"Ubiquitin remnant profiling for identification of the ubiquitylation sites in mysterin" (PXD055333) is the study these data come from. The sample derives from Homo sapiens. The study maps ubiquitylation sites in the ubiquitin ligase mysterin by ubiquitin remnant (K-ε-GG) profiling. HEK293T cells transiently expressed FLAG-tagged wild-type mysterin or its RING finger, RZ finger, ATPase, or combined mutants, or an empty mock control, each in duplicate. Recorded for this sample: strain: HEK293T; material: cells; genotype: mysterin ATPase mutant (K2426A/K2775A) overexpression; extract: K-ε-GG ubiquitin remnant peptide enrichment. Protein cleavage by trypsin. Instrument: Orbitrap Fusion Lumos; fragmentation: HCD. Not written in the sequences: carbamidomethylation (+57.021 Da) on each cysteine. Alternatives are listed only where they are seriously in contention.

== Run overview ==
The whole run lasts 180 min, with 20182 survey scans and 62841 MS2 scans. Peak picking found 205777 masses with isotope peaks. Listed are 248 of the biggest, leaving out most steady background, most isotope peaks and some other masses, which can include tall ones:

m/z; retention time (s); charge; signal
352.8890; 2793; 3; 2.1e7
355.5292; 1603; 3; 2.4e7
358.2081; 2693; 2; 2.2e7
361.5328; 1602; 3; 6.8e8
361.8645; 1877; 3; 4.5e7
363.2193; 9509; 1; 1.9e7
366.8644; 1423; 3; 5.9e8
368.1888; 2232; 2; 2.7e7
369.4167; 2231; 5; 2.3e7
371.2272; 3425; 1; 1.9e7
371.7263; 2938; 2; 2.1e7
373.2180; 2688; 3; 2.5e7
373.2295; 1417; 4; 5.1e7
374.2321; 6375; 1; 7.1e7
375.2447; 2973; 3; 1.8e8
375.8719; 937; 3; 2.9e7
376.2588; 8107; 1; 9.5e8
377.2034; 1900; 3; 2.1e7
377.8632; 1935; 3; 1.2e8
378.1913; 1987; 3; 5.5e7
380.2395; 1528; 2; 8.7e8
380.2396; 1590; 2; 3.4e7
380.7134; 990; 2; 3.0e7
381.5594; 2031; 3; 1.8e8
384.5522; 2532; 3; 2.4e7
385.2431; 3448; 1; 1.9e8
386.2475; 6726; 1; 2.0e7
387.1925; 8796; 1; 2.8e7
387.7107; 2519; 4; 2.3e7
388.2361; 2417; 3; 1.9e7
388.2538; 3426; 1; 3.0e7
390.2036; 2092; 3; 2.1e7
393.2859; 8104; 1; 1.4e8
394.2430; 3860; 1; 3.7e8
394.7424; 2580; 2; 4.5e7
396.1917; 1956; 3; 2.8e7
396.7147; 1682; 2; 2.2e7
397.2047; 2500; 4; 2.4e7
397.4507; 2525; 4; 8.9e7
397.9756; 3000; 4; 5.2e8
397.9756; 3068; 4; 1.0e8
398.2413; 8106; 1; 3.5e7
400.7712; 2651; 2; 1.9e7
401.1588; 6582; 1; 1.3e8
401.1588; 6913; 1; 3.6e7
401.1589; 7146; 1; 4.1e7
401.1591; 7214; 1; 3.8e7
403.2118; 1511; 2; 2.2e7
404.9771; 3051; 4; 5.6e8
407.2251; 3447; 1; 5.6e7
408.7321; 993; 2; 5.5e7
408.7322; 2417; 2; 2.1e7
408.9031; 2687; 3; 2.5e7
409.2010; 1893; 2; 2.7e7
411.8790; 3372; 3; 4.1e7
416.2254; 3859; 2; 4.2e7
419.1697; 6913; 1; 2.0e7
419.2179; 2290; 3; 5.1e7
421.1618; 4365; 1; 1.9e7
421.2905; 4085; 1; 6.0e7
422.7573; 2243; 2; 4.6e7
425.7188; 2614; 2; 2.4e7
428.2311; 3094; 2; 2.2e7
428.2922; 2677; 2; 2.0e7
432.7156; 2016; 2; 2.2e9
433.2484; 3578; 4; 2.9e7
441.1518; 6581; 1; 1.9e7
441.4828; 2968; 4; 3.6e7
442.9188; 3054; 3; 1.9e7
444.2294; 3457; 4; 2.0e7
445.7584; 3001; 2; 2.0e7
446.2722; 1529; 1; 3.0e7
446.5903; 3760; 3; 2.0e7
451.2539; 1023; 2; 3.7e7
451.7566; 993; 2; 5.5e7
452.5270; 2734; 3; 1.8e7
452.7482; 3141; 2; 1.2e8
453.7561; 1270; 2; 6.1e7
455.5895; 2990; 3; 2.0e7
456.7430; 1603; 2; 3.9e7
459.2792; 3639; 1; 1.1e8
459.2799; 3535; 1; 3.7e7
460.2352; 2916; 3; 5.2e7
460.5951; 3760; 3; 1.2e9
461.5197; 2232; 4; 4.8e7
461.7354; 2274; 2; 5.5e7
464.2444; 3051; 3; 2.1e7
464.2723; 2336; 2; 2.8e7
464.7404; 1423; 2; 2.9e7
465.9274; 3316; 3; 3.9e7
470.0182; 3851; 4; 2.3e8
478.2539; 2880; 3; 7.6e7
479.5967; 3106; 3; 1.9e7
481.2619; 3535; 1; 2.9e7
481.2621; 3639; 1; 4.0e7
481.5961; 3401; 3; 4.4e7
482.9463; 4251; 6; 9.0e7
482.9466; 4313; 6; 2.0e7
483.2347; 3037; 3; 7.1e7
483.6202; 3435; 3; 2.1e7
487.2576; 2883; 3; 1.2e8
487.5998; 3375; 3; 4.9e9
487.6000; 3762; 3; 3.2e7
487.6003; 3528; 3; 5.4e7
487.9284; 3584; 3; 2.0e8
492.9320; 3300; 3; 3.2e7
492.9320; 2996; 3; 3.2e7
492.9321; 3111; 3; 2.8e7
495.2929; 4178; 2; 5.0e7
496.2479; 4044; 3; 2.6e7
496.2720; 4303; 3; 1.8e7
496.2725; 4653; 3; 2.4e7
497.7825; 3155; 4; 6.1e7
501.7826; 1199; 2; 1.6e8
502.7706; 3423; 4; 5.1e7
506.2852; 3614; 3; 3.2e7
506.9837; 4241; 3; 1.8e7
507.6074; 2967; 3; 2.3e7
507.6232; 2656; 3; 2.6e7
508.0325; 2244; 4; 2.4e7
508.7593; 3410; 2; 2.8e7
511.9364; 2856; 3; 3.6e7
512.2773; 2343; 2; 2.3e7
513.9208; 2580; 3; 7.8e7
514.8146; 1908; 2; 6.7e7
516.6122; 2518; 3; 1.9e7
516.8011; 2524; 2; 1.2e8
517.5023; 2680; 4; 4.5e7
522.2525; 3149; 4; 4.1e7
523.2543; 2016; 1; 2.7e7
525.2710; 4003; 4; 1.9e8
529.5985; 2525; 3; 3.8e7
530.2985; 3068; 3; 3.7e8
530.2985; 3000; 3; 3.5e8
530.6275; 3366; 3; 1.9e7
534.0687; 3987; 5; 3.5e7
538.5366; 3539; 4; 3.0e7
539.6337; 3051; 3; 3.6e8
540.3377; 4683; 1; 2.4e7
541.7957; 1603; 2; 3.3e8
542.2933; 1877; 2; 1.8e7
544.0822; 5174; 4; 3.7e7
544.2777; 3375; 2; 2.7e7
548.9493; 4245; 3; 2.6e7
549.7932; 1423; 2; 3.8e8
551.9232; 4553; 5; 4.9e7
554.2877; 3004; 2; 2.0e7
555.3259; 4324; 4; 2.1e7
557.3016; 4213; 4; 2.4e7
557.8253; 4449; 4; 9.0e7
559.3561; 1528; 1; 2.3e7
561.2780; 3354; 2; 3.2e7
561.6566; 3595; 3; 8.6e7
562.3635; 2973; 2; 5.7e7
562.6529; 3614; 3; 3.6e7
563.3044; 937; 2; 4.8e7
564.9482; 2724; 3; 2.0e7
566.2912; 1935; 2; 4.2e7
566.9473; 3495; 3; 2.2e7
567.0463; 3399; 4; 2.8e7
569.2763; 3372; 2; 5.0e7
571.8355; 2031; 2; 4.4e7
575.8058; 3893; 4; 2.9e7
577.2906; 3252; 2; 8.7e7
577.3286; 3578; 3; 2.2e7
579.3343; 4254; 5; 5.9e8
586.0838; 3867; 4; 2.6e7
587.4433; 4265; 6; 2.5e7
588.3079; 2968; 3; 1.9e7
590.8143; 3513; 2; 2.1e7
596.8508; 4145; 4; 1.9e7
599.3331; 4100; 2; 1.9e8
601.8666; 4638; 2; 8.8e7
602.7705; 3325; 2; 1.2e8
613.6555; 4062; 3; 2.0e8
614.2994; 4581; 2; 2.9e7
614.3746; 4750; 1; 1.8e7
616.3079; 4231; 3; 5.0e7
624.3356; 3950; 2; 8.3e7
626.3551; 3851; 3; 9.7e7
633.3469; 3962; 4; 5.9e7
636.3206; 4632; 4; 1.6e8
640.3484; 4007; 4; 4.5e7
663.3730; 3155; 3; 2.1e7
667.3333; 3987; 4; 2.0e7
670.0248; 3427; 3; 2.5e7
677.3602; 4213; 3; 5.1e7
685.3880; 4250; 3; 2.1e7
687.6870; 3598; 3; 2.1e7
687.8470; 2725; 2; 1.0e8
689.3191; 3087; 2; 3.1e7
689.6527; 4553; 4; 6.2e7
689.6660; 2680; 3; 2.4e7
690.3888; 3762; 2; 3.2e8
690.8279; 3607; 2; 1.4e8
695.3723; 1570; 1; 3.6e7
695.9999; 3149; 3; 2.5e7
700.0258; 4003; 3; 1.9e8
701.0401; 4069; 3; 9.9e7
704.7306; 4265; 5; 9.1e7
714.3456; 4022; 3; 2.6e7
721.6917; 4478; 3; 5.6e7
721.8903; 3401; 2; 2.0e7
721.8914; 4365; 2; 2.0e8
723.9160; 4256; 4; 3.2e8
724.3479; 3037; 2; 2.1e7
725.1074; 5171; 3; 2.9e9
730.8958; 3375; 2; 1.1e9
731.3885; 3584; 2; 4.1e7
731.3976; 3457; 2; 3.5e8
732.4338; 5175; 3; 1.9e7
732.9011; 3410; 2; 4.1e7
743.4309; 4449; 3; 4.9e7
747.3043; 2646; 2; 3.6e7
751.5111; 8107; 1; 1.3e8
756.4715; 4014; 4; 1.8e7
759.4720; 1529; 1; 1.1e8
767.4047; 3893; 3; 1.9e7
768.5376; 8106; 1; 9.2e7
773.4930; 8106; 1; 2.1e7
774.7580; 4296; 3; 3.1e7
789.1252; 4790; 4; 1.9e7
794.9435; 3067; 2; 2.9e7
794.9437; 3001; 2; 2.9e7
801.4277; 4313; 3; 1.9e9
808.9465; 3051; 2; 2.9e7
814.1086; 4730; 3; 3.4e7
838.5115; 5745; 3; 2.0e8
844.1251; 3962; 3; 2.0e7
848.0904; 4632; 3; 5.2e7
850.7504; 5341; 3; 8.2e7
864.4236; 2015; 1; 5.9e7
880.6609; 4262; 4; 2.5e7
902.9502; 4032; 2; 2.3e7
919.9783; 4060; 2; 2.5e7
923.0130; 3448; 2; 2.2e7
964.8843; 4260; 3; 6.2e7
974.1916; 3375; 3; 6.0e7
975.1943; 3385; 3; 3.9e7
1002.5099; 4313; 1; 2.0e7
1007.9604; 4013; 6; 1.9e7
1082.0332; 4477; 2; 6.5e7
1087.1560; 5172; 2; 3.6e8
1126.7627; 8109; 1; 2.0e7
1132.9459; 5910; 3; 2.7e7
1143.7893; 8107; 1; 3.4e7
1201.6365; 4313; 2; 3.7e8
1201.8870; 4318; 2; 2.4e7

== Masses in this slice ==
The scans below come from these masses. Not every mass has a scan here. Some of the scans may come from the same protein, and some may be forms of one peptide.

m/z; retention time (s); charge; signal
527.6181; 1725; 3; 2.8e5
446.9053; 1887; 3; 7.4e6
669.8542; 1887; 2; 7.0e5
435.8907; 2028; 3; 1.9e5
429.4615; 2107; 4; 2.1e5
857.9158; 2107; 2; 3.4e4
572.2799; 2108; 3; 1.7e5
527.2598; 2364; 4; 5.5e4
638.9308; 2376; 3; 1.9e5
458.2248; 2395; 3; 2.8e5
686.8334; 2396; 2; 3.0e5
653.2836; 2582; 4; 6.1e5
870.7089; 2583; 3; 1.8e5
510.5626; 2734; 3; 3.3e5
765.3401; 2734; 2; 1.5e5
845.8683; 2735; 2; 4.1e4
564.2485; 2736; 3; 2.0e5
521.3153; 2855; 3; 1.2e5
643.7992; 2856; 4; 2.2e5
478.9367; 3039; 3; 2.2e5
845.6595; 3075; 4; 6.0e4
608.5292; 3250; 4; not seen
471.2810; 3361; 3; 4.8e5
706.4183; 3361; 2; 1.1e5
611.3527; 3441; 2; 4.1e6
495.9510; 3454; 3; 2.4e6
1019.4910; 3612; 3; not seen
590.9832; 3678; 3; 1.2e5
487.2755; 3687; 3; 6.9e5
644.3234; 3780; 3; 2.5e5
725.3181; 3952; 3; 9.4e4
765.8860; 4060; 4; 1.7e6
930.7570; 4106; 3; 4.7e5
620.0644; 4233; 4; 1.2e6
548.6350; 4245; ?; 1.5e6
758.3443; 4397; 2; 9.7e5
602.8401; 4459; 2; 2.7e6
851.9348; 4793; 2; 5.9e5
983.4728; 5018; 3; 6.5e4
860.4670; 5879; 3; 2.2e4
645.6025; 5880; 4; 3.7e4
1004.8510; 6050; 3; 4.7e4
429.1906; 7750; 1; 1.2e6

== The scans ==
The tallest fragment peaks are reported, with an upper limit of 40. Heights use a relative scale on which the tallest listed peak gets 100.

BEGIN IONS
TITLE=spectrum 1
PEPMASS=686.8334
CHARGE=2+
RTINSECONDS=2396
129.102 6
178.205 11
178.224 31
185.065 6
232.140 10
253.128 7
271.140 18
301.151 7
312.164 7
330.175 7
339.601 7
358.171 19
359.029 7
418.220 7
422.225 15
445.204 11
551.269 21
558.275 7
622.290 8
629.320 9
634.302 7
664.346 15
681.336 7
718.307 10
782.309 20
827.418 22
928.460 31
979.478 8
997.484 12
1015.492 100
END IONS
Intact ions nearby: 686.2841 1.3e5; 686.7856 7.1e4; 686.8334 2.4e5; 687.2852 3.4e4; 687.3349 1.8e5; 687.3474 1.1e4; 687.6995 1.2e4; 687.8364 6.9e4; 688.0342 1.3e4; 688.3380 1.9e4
Interpreted peaks: 422.225 is y4; 551.269 is y5 +E; 664.346 is y6 +I; 827.418 is y7 +Y; 928.460 is y8 +T; 1015.492 is y9 +S; 629.320 is y10^2 +K(gg); 358.171 is b2 +DK(gg); 445.204 is b3 +S; 129.102 is y1-18; 997.484 is y9-18; 330.175 is a2
Matches:
1. DK(gg)STYIESSTK: 99%

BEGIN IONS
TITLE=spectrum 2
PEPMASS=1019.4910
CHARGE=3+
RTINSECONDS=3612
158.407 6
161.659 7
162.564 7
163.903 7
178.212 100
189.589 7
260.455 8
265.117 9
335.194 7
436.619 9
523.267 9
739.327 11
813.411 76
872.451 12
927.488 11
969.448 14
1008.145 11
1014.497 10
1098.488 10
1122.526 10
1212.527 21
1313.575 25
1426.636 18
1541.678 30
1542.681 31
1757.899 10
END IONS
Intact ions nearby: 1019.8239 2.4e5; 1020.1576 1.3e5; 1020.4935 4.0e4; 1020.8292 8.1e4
Interpreted peaks: 335.194 is y3 +TSK; 523.267 is y5 +ST; 969.448 is y9; 1098.488 is y10 +E; 1212.527 is y11 +N; 1313.575 is y12 +T; 1426.636 is y13 +L; 1541.678 is y14 +D; 1122.526 is y19^2; 813.411 is b7; 872.451 is b14^2; 265.117 is int TY; 1542.681 is y14 isotope
Matches:
1. RPETISEPK(gg)TYVDLTNEETTDSTTSK: 90%

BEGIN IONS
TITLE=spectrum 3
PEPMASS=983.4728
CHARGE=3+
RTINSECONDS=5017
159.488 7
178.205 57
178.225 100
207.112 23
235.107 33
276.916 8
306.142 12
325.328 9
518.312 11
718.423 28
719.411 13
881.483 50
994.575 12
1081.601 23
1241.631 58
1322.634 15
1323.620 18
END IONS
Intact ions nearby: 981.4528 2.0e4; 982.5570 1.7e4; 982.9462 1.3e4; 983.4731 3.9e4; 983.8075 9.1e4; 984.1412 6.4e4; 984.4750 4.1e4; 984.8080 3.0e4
Interpreted peaks: no assignments
Matches: no confident match

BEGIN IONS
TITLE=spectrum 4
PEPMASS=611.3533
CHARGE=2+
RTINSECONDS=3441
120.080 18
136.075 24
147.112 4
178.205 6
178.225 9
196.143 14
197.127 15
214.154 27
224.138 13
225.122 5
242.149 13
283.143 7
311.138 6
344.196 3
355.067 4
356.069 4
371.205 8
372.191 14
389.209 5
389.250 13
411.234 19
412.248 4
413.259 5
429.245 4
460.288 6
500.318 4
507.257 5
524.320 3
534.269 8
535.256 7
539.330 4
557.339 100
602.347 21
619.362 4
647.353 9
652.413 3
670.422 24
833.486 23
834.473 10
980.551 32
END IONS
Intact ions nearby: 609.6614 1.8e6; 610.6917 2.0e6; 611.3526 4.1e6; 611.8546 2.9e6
Interpreted peaks: 147.112 is y1 +K; 389.250 is y2 +K(gg); 460.288 is y3 +A; 557.339 is y4 +P; 670.422 is y5 +L; 833.486 is y6 +Y; 980.551 is y7 +F; 242.149 is b2 +QL; 539.330 is y4-18; 224.138 is b2-18; 225.122 is b2-17; 371.205 is b3-18; 372.191 is b3-17; 534.269 is b4-18; 535.256 is b4-17; 647.353 is b5-18; 214.154 is a2; 602.347 is parent-18^2; 283.143 is int FY-28; 311.138 is int FY; 411.234 is int PAK(gg); 524.320 is int LPAK(gg); 120.080 is F immonium; 136.075 is Y immonium
Matches:
1. QLFYLPAK(gg)K: 80%
2. QLFYLPAKK(gg): 15%
Localization is not certain.

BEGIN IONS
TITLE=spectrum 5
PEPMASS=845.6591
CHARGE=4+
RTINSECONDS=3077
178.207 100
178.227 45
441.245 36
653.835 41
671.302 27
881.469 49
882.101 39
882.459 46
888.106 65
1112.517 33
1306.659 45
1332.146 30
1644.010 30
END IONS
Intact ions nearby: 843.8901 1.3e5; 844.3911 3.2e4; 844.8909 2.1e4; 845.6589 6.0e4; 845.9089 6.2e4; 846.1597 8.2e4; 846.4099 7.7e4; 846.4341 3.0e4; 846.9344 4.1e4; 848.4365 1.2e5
Interpreted peaks: 881.469 is y8; 441.245 is y8^2; 1306.659 is y12; 653.835 is y12^2; 888.106 is y25^3
Matches:
1. EEASTSLPTK(gg)PTQGASSASEPQEAPPKPAEDK: 60%

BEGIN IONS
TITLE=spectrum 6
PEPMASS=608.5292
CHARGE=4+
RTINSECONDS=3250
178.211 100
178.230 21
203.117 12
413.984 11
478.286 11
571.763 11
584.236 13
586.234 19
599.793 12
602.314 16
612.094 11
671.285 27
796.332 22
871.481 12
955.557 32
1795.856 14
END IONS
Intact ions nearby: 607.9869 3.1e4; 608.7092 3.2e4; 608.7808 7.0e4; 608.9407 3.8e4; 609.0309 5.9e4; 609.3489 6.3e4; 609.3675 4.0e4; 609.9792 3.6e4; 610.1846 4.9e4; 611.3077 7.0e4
Interpreted peaks: 586.234 is y10^2; 671.285 is y12^2 +GI; 796.332 is y14^2 +SY
Matches:
1. QCPLK(gg)VSYGIGDEEHDQEGR: 60%

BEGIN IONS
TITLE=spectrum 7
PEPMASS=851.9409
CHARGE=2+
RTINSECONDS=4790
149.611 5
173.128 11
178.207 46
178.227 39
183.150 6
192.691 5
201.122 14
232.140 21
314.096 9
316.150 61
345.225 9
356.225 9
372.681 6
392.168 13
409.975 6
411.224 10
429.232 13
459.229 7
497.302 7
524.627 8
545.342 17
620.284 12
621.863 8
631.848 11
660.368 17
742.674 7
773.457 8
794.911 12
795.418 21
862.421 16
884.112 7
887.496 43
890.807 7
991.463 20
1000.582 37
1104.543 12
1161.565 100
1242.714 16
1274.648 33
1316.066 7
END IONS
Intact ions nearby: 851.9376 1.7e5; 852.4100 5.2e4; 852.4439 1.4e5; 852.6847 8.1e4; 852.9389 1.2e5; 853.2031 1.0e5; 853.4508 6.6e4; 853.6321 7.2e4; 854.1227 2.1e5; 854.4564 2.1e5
Interpreted peaks: 232.140 is y2 +GR; 392.168 is y3 +C; 620.284 is y5 +LD; 862.421 is y6 +K(gg); 991.463 is y7 +E; 1104.543 is y8 +L; 1161.565 is y9 +G; 1274.648 is y10 +L; 201.122 is b2 +SL; 316.150 is b3 +D; 429.232 is b4 +L; 411.224 is b4-18; 173.128 is a2; 356.225 is int K(gg)L
Matches:
1. SLDLLGLEK(gg)LDCGR: 99%

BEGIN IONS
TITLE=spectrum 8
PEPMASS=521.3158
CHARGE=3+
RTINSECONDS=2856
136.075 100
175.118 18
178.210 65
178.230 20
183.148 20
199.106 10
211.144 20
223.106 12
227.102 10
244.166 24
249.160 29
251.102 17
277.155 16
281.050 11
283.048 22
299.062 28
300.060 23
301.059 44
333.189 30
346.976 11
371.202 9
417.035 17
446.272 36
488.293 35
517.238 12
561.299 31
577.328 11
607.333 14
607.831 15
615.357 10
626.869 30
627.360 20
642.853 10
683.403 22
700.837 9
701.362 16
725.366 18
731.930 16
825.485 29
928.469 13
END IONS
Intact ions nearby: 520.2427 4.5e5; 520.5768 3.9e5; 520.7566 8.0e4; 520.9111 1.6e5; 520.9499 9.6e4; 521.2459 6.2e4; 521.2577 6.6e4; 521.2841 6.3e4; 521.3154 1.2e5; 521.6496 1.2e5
Interpreted peaks: 244.166 is y2 +PK; 615.357 is y4 +K(gg)E; 825.485 is y6 +PL; 577.328 is y9^2 +AEK; 626.869 is y10^2 +V; 683.403 is y11^2 +L; 731.930 is y12^2 +P; 488.293 is y12^3
Matches:
1. VPLVAEKPLK(gg)EPK: 65%
2. VPLVAEKPLKEPK(gg): 30%
Localization is not certain.

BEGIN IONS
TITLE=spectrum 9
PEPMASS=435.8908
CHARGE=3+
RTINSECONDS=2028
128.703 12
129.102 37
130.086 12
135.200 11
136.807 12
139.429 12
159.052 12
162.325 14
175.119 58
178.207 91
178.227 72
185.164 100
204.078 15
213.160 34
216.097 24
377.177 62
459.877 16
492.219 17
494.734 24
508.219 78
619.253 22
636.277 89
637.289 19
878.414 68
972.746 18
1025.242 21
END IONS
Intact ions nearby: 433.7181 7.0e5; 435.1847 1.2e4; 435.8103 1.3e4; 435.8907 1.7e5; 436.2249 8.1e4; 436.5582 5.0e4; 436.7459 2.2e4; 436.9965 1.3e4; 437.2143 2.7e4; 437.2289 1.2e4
Interpreted peaks: 175.119 is y1 +R; 377.177 is y3 +SD; 508.219 is y4 +M; 636.277 is y5 +Q; 878.414 is y6 +K(gg); 213.160 is b2 +IV; 619.253 is y5-17; 494.734 is y7-18^2; 185.164 is a2; 216.097 is int SQ
Matches:
1. IVSQK(gg)QMSDR: 99%

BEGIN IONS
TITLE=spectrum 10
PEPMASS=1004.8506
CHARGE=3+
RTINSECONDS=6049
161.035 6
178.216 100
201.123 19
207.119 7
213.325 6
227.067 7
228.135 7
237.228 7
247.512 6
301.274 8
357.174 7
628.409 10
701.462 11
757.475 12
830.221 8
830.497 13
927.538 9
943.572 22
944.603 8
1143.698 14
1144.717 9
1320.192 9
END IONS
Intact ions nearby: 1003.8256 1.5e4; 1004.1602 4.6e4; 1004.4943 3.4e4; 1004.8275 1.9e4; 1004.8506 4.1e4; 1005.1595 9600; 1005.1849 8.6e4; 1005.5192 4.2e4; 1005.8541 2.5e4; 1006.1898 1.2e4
Interpreted peaks: 701.462 is y7; 830.497 is y8 +E; 943.572 is y9 +L; 1143.698 is y11 +SI; 357.174 is b3 +DIQ; 1320.192 is y23-17^2; 201.123 is a2
Matches:
1. DIQENDEEAVQVK(gg)EQSILELGSLLAK: 60%

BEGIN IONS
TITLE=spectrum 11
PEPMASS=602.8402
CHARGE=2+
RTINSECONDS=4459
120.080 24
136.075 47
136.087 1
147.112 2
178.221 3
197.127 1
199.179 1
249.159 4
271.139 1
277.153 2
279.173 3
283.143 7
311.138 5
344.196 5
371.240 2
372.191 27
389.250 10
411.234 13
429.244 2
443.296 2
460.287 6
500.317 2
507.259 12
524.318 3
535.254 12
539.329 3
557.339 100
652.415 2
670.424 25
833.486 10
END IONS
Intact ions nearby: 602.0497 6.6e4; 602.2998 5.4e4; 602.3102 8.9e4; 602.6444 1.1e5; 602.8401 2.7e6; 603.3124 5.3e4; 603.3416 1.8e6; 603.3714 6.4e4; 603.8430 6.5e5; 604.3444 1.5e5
Interpreted peaks: 147.112 is y1 +K; 389.250 is y2 +K(gg); 460.287 is y3 +A; 557.339 is y4 +P; 279.173 is y4^2; 670.424 is y5 +L; 833.486 is y6 +Y; 372.191 is b3 +(pyro)-QLF; 535.254 is b4 +Y; 371.240 is y2-18; 539.329 is y4-18; 197.127 is a2; 344.196 is a3; 507.259 is a4; 249.159 is int YL-28; 277.153 is int YL; 283.143 is int FY-28; 311.138 is int FY; 411.234 is int PAK(gg); 524.318 is int LPAK(gg); 120.080 is F immonium; 136.075 is Y immonium
Matches:
1. (pyro)-QLFYLPAK(gg)K: 98%

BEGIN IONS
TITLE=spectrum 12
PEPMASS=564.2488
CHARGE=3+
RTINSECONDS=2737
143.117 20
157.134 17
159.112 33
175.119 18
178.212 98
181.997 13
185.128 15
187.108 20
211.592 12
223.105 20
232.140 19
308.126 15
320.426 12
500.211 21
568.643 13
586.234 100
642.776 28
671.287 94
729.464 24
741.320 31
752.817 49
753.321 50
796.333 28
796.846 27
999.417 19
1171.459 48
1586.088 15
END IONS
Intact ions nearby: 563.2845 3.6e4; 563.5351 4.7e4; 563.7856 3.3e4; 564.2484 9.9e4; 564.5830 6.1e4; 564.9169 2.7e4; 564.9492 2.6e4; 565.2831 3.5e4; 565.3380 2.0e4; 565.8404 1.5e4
Interpreted peaks: 175.119 is y1 +R; 232.140 is y2 +G; 741.320 is y6; 999.417 is y8 +EE; 500.211 is y8^2; 1171.459 is y10 +GD; 586.234 is y10^2; 642.776 is y11^2 +I; 671.287 is y12^2 +G; 752.817 is y13^2 +Y; 796.333 is y14^2 +S; 187.108 is b2 +VS; 159.112 is a2; 308.126 is int SYG; 753.321 is y13^2 isotope
Matches:
1. VSYGIGDEEHDQEGR: 99%

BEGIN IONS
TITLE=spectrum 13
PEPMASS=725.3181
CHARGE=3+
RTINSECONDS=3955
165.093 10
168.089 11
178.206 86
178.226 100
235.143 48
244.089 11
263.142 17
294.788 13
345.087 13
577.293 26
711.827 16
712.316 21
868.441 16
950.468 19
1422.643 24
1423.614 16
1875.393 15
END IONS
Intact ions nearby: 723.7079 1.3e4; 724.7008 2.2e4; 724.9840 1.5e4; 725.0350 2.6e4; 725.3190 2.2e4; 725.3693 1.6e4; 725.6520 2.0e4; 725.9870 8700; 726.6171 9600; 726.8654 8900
Interpreted peaks: 577.293 is y5; 950.468 is y7 +MK(gg); 1422.643 is y11; 711.827 is y11^2; 263.142 is b2 +YV; 235.143 is a2
Matches:
1. YVNMQDPEMDMK(gg)SVTDR selected as M+1: 90%

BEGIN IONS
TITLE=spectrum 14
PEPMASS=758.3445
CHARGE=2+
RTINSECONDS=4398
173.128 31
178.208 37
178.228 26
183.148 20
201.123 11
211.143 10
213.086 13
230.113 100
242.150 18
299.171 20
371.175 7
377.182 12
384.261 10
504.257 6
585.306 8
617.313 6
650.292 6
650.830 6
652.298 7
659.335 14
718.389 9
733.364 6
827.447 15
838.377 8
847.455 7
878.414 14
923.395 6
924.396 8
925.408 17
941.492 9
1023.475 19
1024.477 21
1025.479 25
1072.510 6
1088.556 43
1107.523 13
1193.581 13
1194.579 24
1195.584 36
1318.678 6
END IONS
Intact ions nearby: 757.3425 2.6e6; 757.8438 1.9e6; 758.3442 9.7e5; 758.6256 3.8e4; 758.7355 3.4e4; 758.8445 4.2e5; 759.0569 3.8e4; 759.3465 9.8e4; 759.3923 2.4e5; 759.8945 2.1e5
Interpreted peaks: no assignments
Matches: no confident match

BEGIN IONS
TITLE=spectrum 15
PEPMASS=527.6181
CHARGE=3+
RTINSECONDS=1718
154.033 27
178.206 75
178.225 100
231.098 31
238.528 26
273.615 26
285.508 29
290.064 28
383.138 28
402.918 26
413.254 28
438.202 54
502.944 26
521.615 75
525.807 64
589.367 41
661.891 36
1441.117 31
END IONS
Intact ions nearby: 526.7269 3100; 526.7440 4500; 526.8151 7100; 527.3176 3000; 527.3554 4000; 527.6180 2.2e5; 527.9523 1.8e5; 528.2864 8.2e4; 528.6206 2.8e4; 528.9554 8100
Interpreted peaks: 589.367 is y4; 413.254 is y6^2 +HV; 525.807 is y9^2 +PGA; 661.891 is y12^2 +SGK; 438.202 is b9-18^2; 231.098 is a2; 521.615 is parent-18^3
Matches:
1. EESGKPGAHVTVK(gg)K: 65%
2. EESGKPGAHVTVKK(gg): 25%
Localization is not certain.

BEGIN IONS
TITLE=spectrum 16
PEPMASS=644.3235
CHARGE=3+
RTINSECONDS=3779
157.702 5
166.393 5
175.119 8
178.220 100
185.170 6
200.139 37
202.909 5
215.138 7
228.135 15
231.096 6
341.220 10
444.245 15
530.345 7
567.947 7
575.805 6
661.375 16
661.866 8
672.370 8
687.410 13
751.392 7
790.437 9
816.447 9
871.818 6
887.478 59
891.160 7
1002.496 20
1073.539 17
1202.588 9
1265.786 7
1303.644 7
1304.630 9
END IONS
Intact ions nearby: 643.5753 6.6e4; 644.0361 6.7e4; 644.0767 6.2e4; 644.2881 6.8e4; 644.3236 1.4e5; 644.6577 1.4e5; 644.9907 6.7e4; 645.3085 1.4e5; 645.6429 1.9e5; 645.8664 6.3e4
Interpreted peaks: 175.119 is y1 +R; 530.345 is y3 +IK(gg); 661.375 is y4 +M; 790.437 is y5 +E; 887.478 is y6 +P; 444.245 is y6^2; 1002.496 is y7 +D; 1073.539 is y8 +A; 1202.588 is y9 +E; 1303.644 is y10 +T; 228.135 is b2 +NL; 341.220 is b3 +L; 200.139 is a2; 215.138 is int LT
Matches:
1. NLLTGETEADPEMIK(gg)R: 99%

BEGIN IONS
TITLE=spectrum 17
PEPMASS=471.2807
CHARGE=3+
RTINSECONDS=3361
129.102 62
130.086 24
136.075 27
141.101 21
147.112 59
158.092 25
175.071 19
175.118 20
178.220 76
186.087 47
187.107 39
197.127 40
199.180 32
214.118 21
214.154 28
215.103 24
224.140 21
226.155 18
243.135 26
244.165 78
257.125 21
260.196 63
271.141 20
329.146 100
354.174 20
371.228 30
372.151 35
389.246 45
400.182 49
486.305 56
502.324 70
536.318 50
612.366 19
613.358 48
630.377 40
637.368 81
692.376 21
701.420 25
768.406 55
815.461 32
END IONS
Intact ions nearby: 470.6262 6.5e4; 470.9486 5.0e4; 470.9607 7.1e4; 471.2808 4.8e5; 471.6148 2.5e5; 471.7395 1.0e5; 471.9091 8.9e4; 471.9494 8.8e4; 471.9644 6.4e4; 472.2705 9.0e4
Interpreted peaks: 147.112 is y1 +K; 260.196 is y2 +L; 389.246 is y3 +E; 502.324 is y4 +L; 630.377 is y5 +Q; 701.420 is y6 +A; 815.461 is y7 +N; 129.102 is y1-18; 130.086 is y1-17; 371.228 is y3-18; 612.366 is y5-18; 613.358 is y5-17; 224.140 is b2-18; 214.154 is a2
Matches:
1. QLLK(gg)NAQLELK: 99%

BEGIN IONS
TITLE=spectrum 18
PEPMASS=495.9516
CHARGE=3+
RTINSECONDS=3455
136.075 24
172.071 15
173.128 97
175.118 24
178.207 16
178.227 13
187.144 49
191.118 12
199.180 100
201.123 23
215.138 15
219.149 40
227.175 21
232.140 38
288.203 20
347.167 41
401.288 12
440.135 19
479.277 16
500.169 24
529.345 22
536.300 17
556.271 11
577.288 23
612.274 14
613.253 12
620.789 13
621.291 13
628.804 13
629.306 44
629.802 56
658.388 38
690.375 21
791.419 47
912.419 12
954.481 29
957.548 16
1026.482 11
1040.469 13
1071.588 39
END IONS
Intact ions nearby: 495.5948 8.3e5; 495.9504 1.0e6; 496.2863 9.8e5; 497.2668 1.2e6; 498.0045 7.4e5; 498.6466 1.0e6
Interpreted peaks: 175.118 is y1 +R; 288.203 is y2 +L; 401.288 is y3 +L; 529.345 is y4 +Q; 658.388 is y5 +E; 957.548 is y7 +GK(gg); 479.277 is y7^2; 1071.588 is y8 +N; 536.300 is y8^2; 201.123 is b2 +SL; 173.128 is a2
Matches:
1. SLTINGK(gg)EQLLR: 99%

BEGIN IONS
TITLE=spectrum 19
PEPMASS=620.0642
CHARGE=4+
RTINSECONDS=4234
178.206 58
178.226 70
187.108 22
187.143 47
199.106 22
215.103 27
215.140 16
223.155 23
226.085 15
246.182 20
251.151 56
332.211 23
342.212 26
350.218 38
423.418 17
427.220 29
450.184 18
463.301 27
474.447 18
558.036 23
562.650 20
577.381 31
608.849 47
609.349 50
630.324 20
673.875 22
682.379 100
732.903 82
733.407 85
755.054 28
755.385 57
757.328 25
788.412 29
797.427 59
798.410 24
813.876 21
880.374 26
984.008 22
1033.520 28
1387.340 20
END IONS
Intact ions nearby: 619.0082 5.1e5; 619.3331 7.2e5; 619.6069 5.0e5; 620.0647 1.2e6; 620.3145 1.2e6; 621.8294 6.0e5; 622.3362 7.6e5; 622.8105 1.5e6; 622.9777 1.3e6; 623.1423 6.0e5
Interpreted peaks: 246.182 is y2 +VK; 608.849 is y9^2; 682.379 is y10^2 +F; 732.903 is y11^2 +T; 797.427 is y12^2 +E; 755.054 is y18^3; 215.103 is b2 +VD; 187.108 is a2; 427.220 is int PTVE; 609.349 is y9^2 isotope; 733.407 is y11^2 isotope; 755.385 is y18^3 isotope
Matches:
1. VDPTVENEETFMNRVEVK(gg)VK: 80%
2. VDPTVENEETFMNRVEVKVK(gg): 10%
Localization is not certain.

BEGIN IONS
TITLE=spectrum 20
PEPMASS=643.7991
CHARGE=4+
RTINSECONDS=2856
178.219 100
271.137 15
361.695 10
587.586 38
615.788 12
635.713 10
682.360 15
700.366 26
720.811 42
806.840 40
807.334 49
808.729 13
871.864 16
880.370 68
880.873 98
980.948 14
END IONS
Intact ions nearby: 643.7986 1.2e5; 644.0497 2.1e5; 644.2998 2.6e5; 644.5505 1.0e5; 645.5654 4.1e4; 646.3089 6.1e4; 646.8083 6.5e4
Interpreted peaks: 720.811 is y11^2; 806.840 is y13^2 +GD; 880.370 is y14^2 +F; 700.366 is b5; 871.864 is y14-17^2; 682.360 is b5-18; 807.334 is y13^2 isotope; 880.873 is y14^2 isotope
Matches:
1. LK(gg)EQSIFGDHRDEEEETHMK: 60%

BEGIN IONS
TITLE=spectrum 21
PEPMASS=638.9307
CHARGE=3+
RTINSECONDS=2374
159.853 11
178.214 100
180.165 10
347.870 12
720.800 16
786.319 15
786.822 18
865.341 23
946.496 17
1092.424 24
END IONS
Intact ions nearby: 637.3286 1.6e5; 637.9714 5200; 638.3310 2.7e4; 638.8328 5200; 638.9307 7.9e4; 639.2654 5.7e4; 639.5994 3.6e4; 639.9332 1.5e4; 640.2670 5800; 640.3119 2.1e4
Interpreted peaks: 1092.424 is y9; 720.800 is y12^2 +GYK; 786.319 is y13^2 +M; 865.341 is y15^2 +GT; 786.822 is y13^2 isotope
Matches:
1. GGAGTMGYKDNDGEEEER: 60%

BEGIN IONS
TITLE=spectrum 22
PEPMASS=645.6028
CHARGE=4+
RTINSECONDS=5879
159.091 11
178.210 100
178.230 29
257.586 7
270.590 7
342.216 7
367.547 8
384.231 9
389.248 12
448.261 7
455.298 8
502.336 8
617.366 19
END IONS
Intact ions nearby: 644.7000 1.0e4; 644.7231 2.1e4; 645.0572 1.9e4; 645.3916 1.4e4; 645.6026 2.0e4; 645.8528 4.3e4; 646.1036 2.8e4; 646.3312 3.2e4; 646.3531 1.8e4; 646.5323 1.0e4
Interpreted peaks: 389.248 is y3 +ITR; 502.336 is y4 +L; 617.366 is y5 +D; 342.216 is b2 +VK(gg); 455.298 is b3 +I; 159.091 is W immonium
Matches:
1. VK(gg)IPEELKPWLVDDWDLITR: 85%

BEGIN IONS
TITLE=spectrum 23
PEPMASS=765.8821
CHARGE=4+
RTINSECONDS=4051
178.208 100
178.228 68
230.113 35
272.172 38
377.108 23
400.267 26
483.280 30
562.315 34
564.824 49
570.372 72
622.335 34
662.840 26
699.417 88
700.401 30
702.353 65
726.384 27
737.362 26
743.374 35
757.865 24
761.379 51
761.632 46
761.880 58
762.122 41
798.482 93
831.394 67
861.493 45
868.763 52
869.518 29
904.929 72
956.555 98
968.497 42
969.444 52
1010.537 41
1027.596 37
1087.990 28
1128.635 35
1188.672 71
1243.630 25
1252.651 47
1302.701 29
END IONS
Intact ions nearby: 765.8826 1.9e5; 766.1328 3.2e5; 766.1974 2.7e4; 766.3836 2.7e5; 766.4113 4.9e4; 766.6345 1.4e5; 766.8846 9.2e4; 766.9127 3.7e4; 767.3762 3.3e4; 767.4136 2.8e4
Interpreted peaks: 272.172 is y2 +PR; 400.267 is y3 +K; 570.372 is y5 +GI; 699.417 is y6 +E; 798.482 is y7 +V; 869.518 is y8 +A; 956.555 is y9 +S; 1027.596 is y10 +A; 1128.635 is y11 +T; 564.824 is y11^2; 622.335 is y12^2 +D; 702.353 is y13^2 +C; 831.394 is y15^2 +EE; 904.929 is y16^2 +F; 969.444 is y17^2 +E; 743.374 is b6; 1010.537 is b9 +PGL; 562.315 is b10^2 +I; 1252.651 is b11 +E; 757.865 is y14-18^2; 1087.990 is b19-17^2; 761.379 is parent-18^4; 761.632 is parent-17^4; 230.113 is int ASA; 761.880 is parent-17^4 isotope
Matches:
1. GTGK(gg)ERPGLIEFEECDTASAVEGIKPR: 99%

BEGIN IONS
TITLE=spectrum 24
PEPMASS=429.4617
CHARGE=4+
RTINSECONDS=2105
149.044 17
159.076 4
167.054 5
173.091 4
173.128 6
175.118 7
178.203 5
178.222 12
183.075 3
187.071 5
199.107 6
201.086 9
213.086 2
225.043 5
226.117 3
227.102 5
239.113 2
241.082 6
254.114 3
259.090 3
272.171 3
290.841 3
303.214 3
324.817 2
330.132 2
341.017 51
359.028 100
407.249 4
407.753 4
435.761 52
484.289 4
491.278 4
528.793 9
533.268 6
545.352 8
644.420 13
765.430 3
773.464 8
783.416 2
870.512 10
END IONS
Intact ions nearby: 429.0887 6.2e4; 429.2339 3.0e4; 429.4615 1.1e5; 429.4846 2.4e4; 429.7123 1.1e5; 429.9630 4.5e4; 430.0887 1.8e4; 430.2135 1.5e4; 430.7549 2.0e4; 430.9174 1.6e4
Interpreted peaks: 175.118 is y1 +R; 303.214 is y2 +K; 545.352 is y3 +K(gg); 644.420 is y4 +V; 773.464 is y5 +E; 870.512 is y6 +P; 435.761 is y6^2; 290.841 is y6^3; 528.793 is y8^2 +GE; 201.086 is b2 +EA; 491.278 is y7-18^2; 183.075 is b2-18; 254.114 is b3-18; 173.091 is a2; 330.132 is int AEE
Matches:
1. EAAEEEGEPEVK(gg)KR: 90%
2. EAAEEEGEPEVKK(gg)R: 5%
Localization is not certain.

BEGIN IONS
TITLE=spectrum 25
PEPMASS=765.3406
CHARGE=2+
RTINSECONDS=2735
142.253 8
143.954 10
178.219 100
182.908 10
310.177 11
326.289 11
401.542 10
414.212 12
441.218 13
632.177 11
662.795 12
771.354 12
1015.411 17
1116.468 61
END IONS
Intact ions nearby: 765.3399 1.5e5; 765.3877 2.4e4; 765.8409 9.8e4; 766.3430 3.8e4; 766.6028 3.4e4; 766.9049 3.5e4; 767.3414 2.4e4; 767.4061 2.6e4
Interpreted peaks: 310.177 is y2 +YK; 441.218 is y3 +M; 771.354 is y6 +LGC; 1015.411 is y8 +ED; 1116.468 is y9 +T; 414.212 is b3 +NGK(gg)
Matches:
1. NGK(gg)TEDLGCMYK: 90%

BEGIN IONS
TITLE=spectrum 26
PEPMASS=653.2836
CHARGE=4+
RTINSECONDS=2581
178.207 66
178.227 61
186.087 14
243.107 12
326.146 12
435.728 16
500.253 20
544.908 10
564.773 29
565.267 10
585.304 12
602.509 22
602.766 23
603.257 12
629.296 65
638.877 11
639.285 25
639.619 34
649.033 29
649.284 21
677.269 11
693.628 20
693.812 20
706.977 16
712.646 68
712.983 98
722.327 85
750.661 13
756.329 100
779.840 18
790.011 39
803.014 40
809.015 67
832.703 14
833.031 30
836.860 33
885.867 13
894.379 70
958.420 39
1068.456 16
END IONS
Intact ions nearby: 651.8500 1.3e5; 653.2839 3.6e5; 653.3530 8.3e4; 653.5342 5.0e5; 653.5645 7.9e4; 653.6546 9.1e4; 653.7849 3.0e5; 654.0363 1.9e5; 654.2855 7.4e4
Interpreted peaks: 585.304 is y7; 435.728 is y9^2 +RE; 500.253 is y10^2 +E; 564.773 is y11^2 +E; 629.296 is y12^2 +E; 693.812 is y13^2 +E; 722.327 is y14^2 +G; 779.840 is y15^2 +D; 836.860 is y16^2 +N; 894.379 is y17^2 +D; 958.420 is y18^2 +K; 639.285 is y18^3; 693.628 is y19^3 +Y; 1068.456 is y20^2 +G; 712.646 is y20^3; 756.329 is y21^3 +M; 790.011 is y22^3 +T; 809.015 is y23^3 +G; 832.703 is y24^3 +A; 186.087 is b3 +GGA; 243.107 is b4 +G; 677.269 is b14^2; 885.867 is y17-17^2; 326.146 is b5-18; 649.033 is parent-17^4; 639.619 is y18^3 isotope; 649.284 is parent-17^4 isotope; 712.983 is y20^3 isotope; 833.031 is y24^3 isotope
Matches:
1. GGAGTMGYKDNDGEEEEREGGAAGPR: 99%

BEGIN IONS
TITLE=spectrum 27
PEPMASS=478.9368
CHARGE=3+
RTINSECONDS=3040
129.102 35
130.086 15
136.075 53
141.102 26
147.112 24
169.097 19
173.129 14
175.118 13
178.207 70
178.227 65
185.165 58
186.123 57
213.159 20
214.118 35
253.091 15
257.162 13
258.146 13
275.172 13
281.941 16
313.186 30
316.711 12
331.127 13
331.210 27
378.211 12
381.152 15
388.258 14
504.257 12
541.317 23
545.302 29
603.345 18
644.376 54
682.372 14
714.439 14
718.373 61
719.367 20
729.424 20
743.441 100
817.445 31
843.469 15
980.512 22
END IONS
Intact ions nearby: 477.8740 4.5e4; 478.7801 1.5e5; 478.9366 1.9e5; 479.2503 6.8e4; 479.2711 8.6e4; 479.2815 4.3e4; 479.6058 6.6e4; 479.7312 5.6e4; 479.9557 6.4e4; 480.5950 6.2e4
Interpreted peaks: 147.112 is y1 +K; 275.172 is y2 +Q; 388.258 is y3 +L; 603.345 is y5 +TN; 718.373 is y6 +D; 817.445 is y7 +V; 980.512 is y8 +Y; 213.159 is b2 +VL; 129.102 is y1-18; 130.086 is y1-17; 257.162 is y2-18; 258.146 is y2-17; 185.165 is a2; 331.127 is int DTN; 136.075 is Y immonium
Matches:
1. VLK(gg)YVDTNLQK: 99%

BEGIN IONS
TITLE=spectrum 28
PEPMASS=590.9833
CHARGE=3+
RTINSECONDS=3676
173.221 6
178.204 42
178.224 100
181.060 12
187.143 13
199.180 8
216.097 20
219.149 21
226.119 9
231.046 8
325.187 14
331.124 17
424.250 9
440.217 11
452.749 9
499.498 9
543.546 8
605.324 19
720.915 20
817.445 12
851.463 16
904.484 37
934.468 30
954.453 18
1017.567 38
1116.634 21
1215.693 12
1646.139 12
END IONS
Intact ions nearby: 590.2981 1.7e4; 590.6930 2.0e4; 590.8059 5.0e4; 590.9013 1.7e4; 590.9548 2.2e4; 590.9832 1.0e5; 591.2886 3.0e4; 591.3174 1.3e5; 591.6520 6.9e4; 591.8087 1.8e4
Interpreted peaks: 605.324 is y5; 904.484 is y7 +GK(gg); 452.749 is y7^2; 1017.567 is y8 +L; 1116.634 is y9 +V; 1215.693 is y10 +V; 720.915 is y13^2 +PGA; 216.097 is b2 +SQ; 331.124 is b3 +D; 226.119 is int PGA; 325.187 is int PGAV
Matches:
1. SQDPGAVVLGK(gg)SLTER: 90%

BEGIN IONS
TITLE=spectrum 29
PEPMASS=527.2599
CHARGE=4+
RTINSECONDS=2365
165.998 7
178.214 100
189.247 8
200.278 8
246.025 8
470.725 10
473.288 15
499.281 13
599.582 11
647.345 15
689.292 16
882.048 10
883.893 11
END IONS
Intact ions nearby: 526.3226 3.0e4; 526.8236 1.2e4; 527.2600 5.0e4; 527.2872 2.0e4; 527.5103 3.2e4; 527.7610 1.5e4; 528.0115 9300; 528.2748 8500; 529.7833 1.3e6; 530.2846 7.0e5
Interpreted peaks: 473.288 is y4; 647.345 is y6 +SS
Matches:
1. SAGAK(gg)SSGGREDLESSGLQR: 60%

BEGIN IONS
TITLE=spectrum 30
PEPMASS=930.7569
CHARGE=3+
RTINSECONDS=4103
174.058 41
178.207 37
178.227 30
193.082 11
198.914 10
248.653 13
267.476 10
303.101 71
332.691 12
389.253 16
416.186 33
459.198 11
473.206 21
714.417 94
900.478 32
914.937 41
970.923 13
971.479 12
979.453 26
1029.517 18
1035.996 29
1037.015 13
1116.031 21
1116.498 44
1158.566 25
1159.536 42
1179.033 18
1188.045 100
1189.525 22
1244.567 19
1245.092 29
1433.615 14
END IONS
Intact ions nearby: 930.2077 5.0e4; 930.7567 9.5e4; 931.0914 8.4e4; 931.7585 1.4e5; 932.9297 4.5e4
Interpreted peaks: 389.253 is y2 +K(gg)K; 714.417 is y5 +PEV; 900.478 is y7 +GE; 1029.517 is y8 +E; 1158.566 is y9 +E; 914.937 is y16^2; 979.453 is y17^2 +E; 1035.996 is y18^2 +L; 1116.031 is y19^2 +C; 1159.536 is y20^2 +S; 1188.045 is y21^2 +G; 1244.567 is y22^2 +L; 174.058 is b1 +(ac)-M; 303.101 is b2 +E; 416.186 is b3 +L; 473.206 is b4 +G; 1179.033 is y21-18^2
Matches:
1. (ac)-MELGSCLEGGREAAEEEGEPEVK(gg)K: 98%

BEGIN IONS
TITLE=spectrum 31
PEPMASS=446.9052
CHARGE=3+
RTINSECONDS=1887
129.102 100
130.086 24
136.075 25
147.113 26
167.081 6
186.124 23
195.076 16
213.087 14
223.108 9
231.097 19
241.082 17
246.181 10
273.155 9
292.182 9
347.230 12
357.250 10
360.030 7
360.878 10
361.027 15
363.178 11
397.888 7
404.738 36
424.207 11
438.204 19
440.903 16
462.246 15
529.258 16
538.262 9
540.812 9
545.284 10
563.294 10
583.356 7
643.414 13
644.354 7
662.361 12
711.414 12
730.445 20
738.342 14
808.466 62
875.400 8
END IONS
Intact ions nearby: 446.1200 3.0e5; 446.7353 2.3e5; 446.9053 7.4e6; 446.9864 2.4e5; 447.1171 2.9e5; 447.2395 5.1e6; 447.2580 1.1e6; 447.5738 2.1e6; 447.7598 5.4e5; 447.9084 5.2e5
Interpreted peaks: 147.113 is y1 +K; 246.181 is y2 +V; 347.230 is y3 +T; 583.356 is y5 +HV; 292.182 is y5^2; 711.414 is y7 +GA; 808.466 is y8 +P; 404.738 is y8^2; 540.812 is y11^2 +SGK; 360.878 is y11^3; 129.102 is y1-18; 130.086 is y1-17; 241.082 is b2-18; 738.342 is b8-18; 875.400 is b9-18; 438.204 is b9-18^2; 538.262 is b11-18^2; 231.097 is a2; 440.903 is parent-18^3; 186.124 is int GK; 273.155 is int SGK; 363.178 is int PGAH; 462.246 is int PGAHV; 563.294 is int PGAHVT
Matches:
1. EESGKPGAHVTVK: 99%

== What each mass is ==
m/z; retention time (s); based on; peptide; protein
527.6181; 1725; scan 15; EESGKPGAHVTVK(gg)K (site uncertain); HNRNPA2B1
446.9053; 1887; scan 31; EESGKPGAHVTVK; HNRNPA2B1
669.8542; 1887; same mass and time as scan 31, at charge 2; EESGKPGAHVTVK; HNRNPA2B1
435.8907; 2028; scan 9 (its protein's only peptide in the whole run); IVSQK(gg)QMSDR; RAB11A (rests on one peptide)
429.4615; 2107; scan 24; EAAEEEGEPEVK(gg)KR (site uncertain); TDP2
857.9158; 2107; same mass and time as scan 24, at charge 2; EAAEEEGEPEVK(gg)KR (site uncertain); TDP2
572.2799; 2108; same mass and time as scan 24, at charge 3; EAAEEEGEPEVK(gg)KR (site uncertain); TDP2
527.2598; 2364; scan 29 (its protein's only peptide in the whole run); SAGAK(gg)SSGGREDLESSGLQR (uncertain); JPT1, if the peptide is right (rests on one peptide)
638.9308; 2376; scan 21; GGAGTMGYKDNDGEEEER (uncertain); LIAT1, if the peptide is right
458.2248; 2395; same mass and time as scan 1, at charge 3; DK(gg)STYIESSTK; CLPTM1
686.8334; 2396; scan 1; DK(gg)STYIESSTK; CLPTM1
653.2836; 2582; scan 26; GGAGTMGYKDNDGEEEEREGGAAGPR; LIAT1
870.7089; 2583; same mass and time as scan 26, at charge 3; GGAGTMGYKDNDGEEEEREGGAAGPR; LIAT1
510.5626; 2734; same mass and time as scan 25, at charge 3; NGK(gg)TEDLGCMYK; CUL3
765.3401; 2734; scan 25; NGK(gg)TEDLGCMYK; CUL3
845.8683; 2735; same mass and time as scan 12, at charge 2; VSYGIGDEEHDQEGR; APEX1
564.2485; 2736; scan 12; VSYGIGDEEHDQEGR; APEX1
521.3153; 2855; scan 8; VPLVAEKPLK(gg)EPK (site uncertain); GARS1
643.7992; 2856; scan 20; LK(gg)EQSIFGDHRDEEEETHMK (uncertain); DBN1, if the peptide is right
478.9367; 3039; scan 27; VLK(gg)YVDTNLQK; MORF4L1
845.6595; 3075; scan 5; EEASTSLPTK(gg)PTQGASSASEPQEAPPKPAEDK (uncertain); CLPTM1, if the peptide is right
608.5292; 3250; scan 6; QCPLK(gg)VSYGIGDEEHDQEGR (uncertain); APEX1, if the peptide is right
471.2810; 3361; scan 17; QLLK(gg)NAQLELK; DNAJC7
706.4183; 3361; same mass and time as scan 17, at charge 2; QLLK(gg)NAQLELK; DNAJC7
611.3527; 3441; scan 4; QLFYLPAK(gg)K (site uncertain); MORF4L1
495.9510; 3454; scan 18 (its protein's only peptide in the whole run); SLTINGK(gg)EQLLR; DNAJB6 (rests on one peptide)
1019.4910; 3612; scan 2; RPETISEPK(gg)TYVDLTNEETTDSTTSK; TDP2
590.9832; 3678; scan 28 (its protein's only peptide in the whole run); SQDPGAVVLGK(gg)SLTER; ATP8A1 (rests on one peptide)
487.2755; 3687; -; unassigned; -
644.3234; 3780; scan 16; NLLTGETEADPEMIK(gg)R; CLPTM1
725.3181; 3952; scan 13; YVNMQDPEMDMK(gg)SVTDR selected as M+1; NDUFS8
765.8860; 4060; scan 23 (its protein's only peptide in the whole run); GTGK(gg)ERPGLIEFEECDTASAVEGIKPR; FCHO2 (rests on one peptide)
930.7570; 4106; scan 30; (ac)-MELGSCLEGGREAAEEEGEPEVK(gg)K; TDP2
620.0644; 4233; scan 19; VDPTVENEETFMNRVEVK(gg)VK (site uncertain); MORF4L1
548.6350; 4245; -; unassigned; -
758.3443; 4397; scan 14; unassigned; -
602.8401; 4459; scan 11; (pyro)-QLFYLPAK(gg)K; MORF4L1
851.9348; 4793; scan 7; SLDLLGLEK(gg)LDCGR; TDP2
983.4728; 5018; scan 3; unassigned; -
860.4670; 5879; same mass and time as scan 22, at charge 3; VK(gg)IPEELKPWLVDDWDLITR; MORF4L1
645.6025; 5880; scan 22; VK(gg)IPEELKPWLVDDWDLITR; MORF4L1
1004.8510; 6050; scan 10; DIQENDEEAVQVK(gg)EQSILELGSLLAK (uncertain); PSMD11, if the peptide is right
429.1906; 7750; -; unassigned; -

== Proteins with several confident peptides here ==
- Scans 1 and 16: 2 peptides of Putative lipid scramblase CLPTM1 (CLPTM1, O96005). These scans cover residues 210-225 and 459-469 of its 669 residues. Scan 5 may belong here too.
- Scans 2, 7, 24 and 30: 4 peptides of Tyrosyl-DNA phosphodiesterase 2 (TDP2, O95551). These scans cover residues 1-25, 74-99 and 333-346 of its 362 residues.
- Scans 4, 11, 19, 22 and 27: 4 peptides of Mortality factor 4-like protein 1 (MORF4L1, Q9UBU8). These scans cover residues 101-111, 179-216 and 219-227 of its 362 residues.
- Scans 15 and 31: 2 peptides of Heterogeneous nuclear ribonucleoproteins A2/B1 (HNRNPA2B1, P22626). These scans cover residues 100-113 of its 353 residues.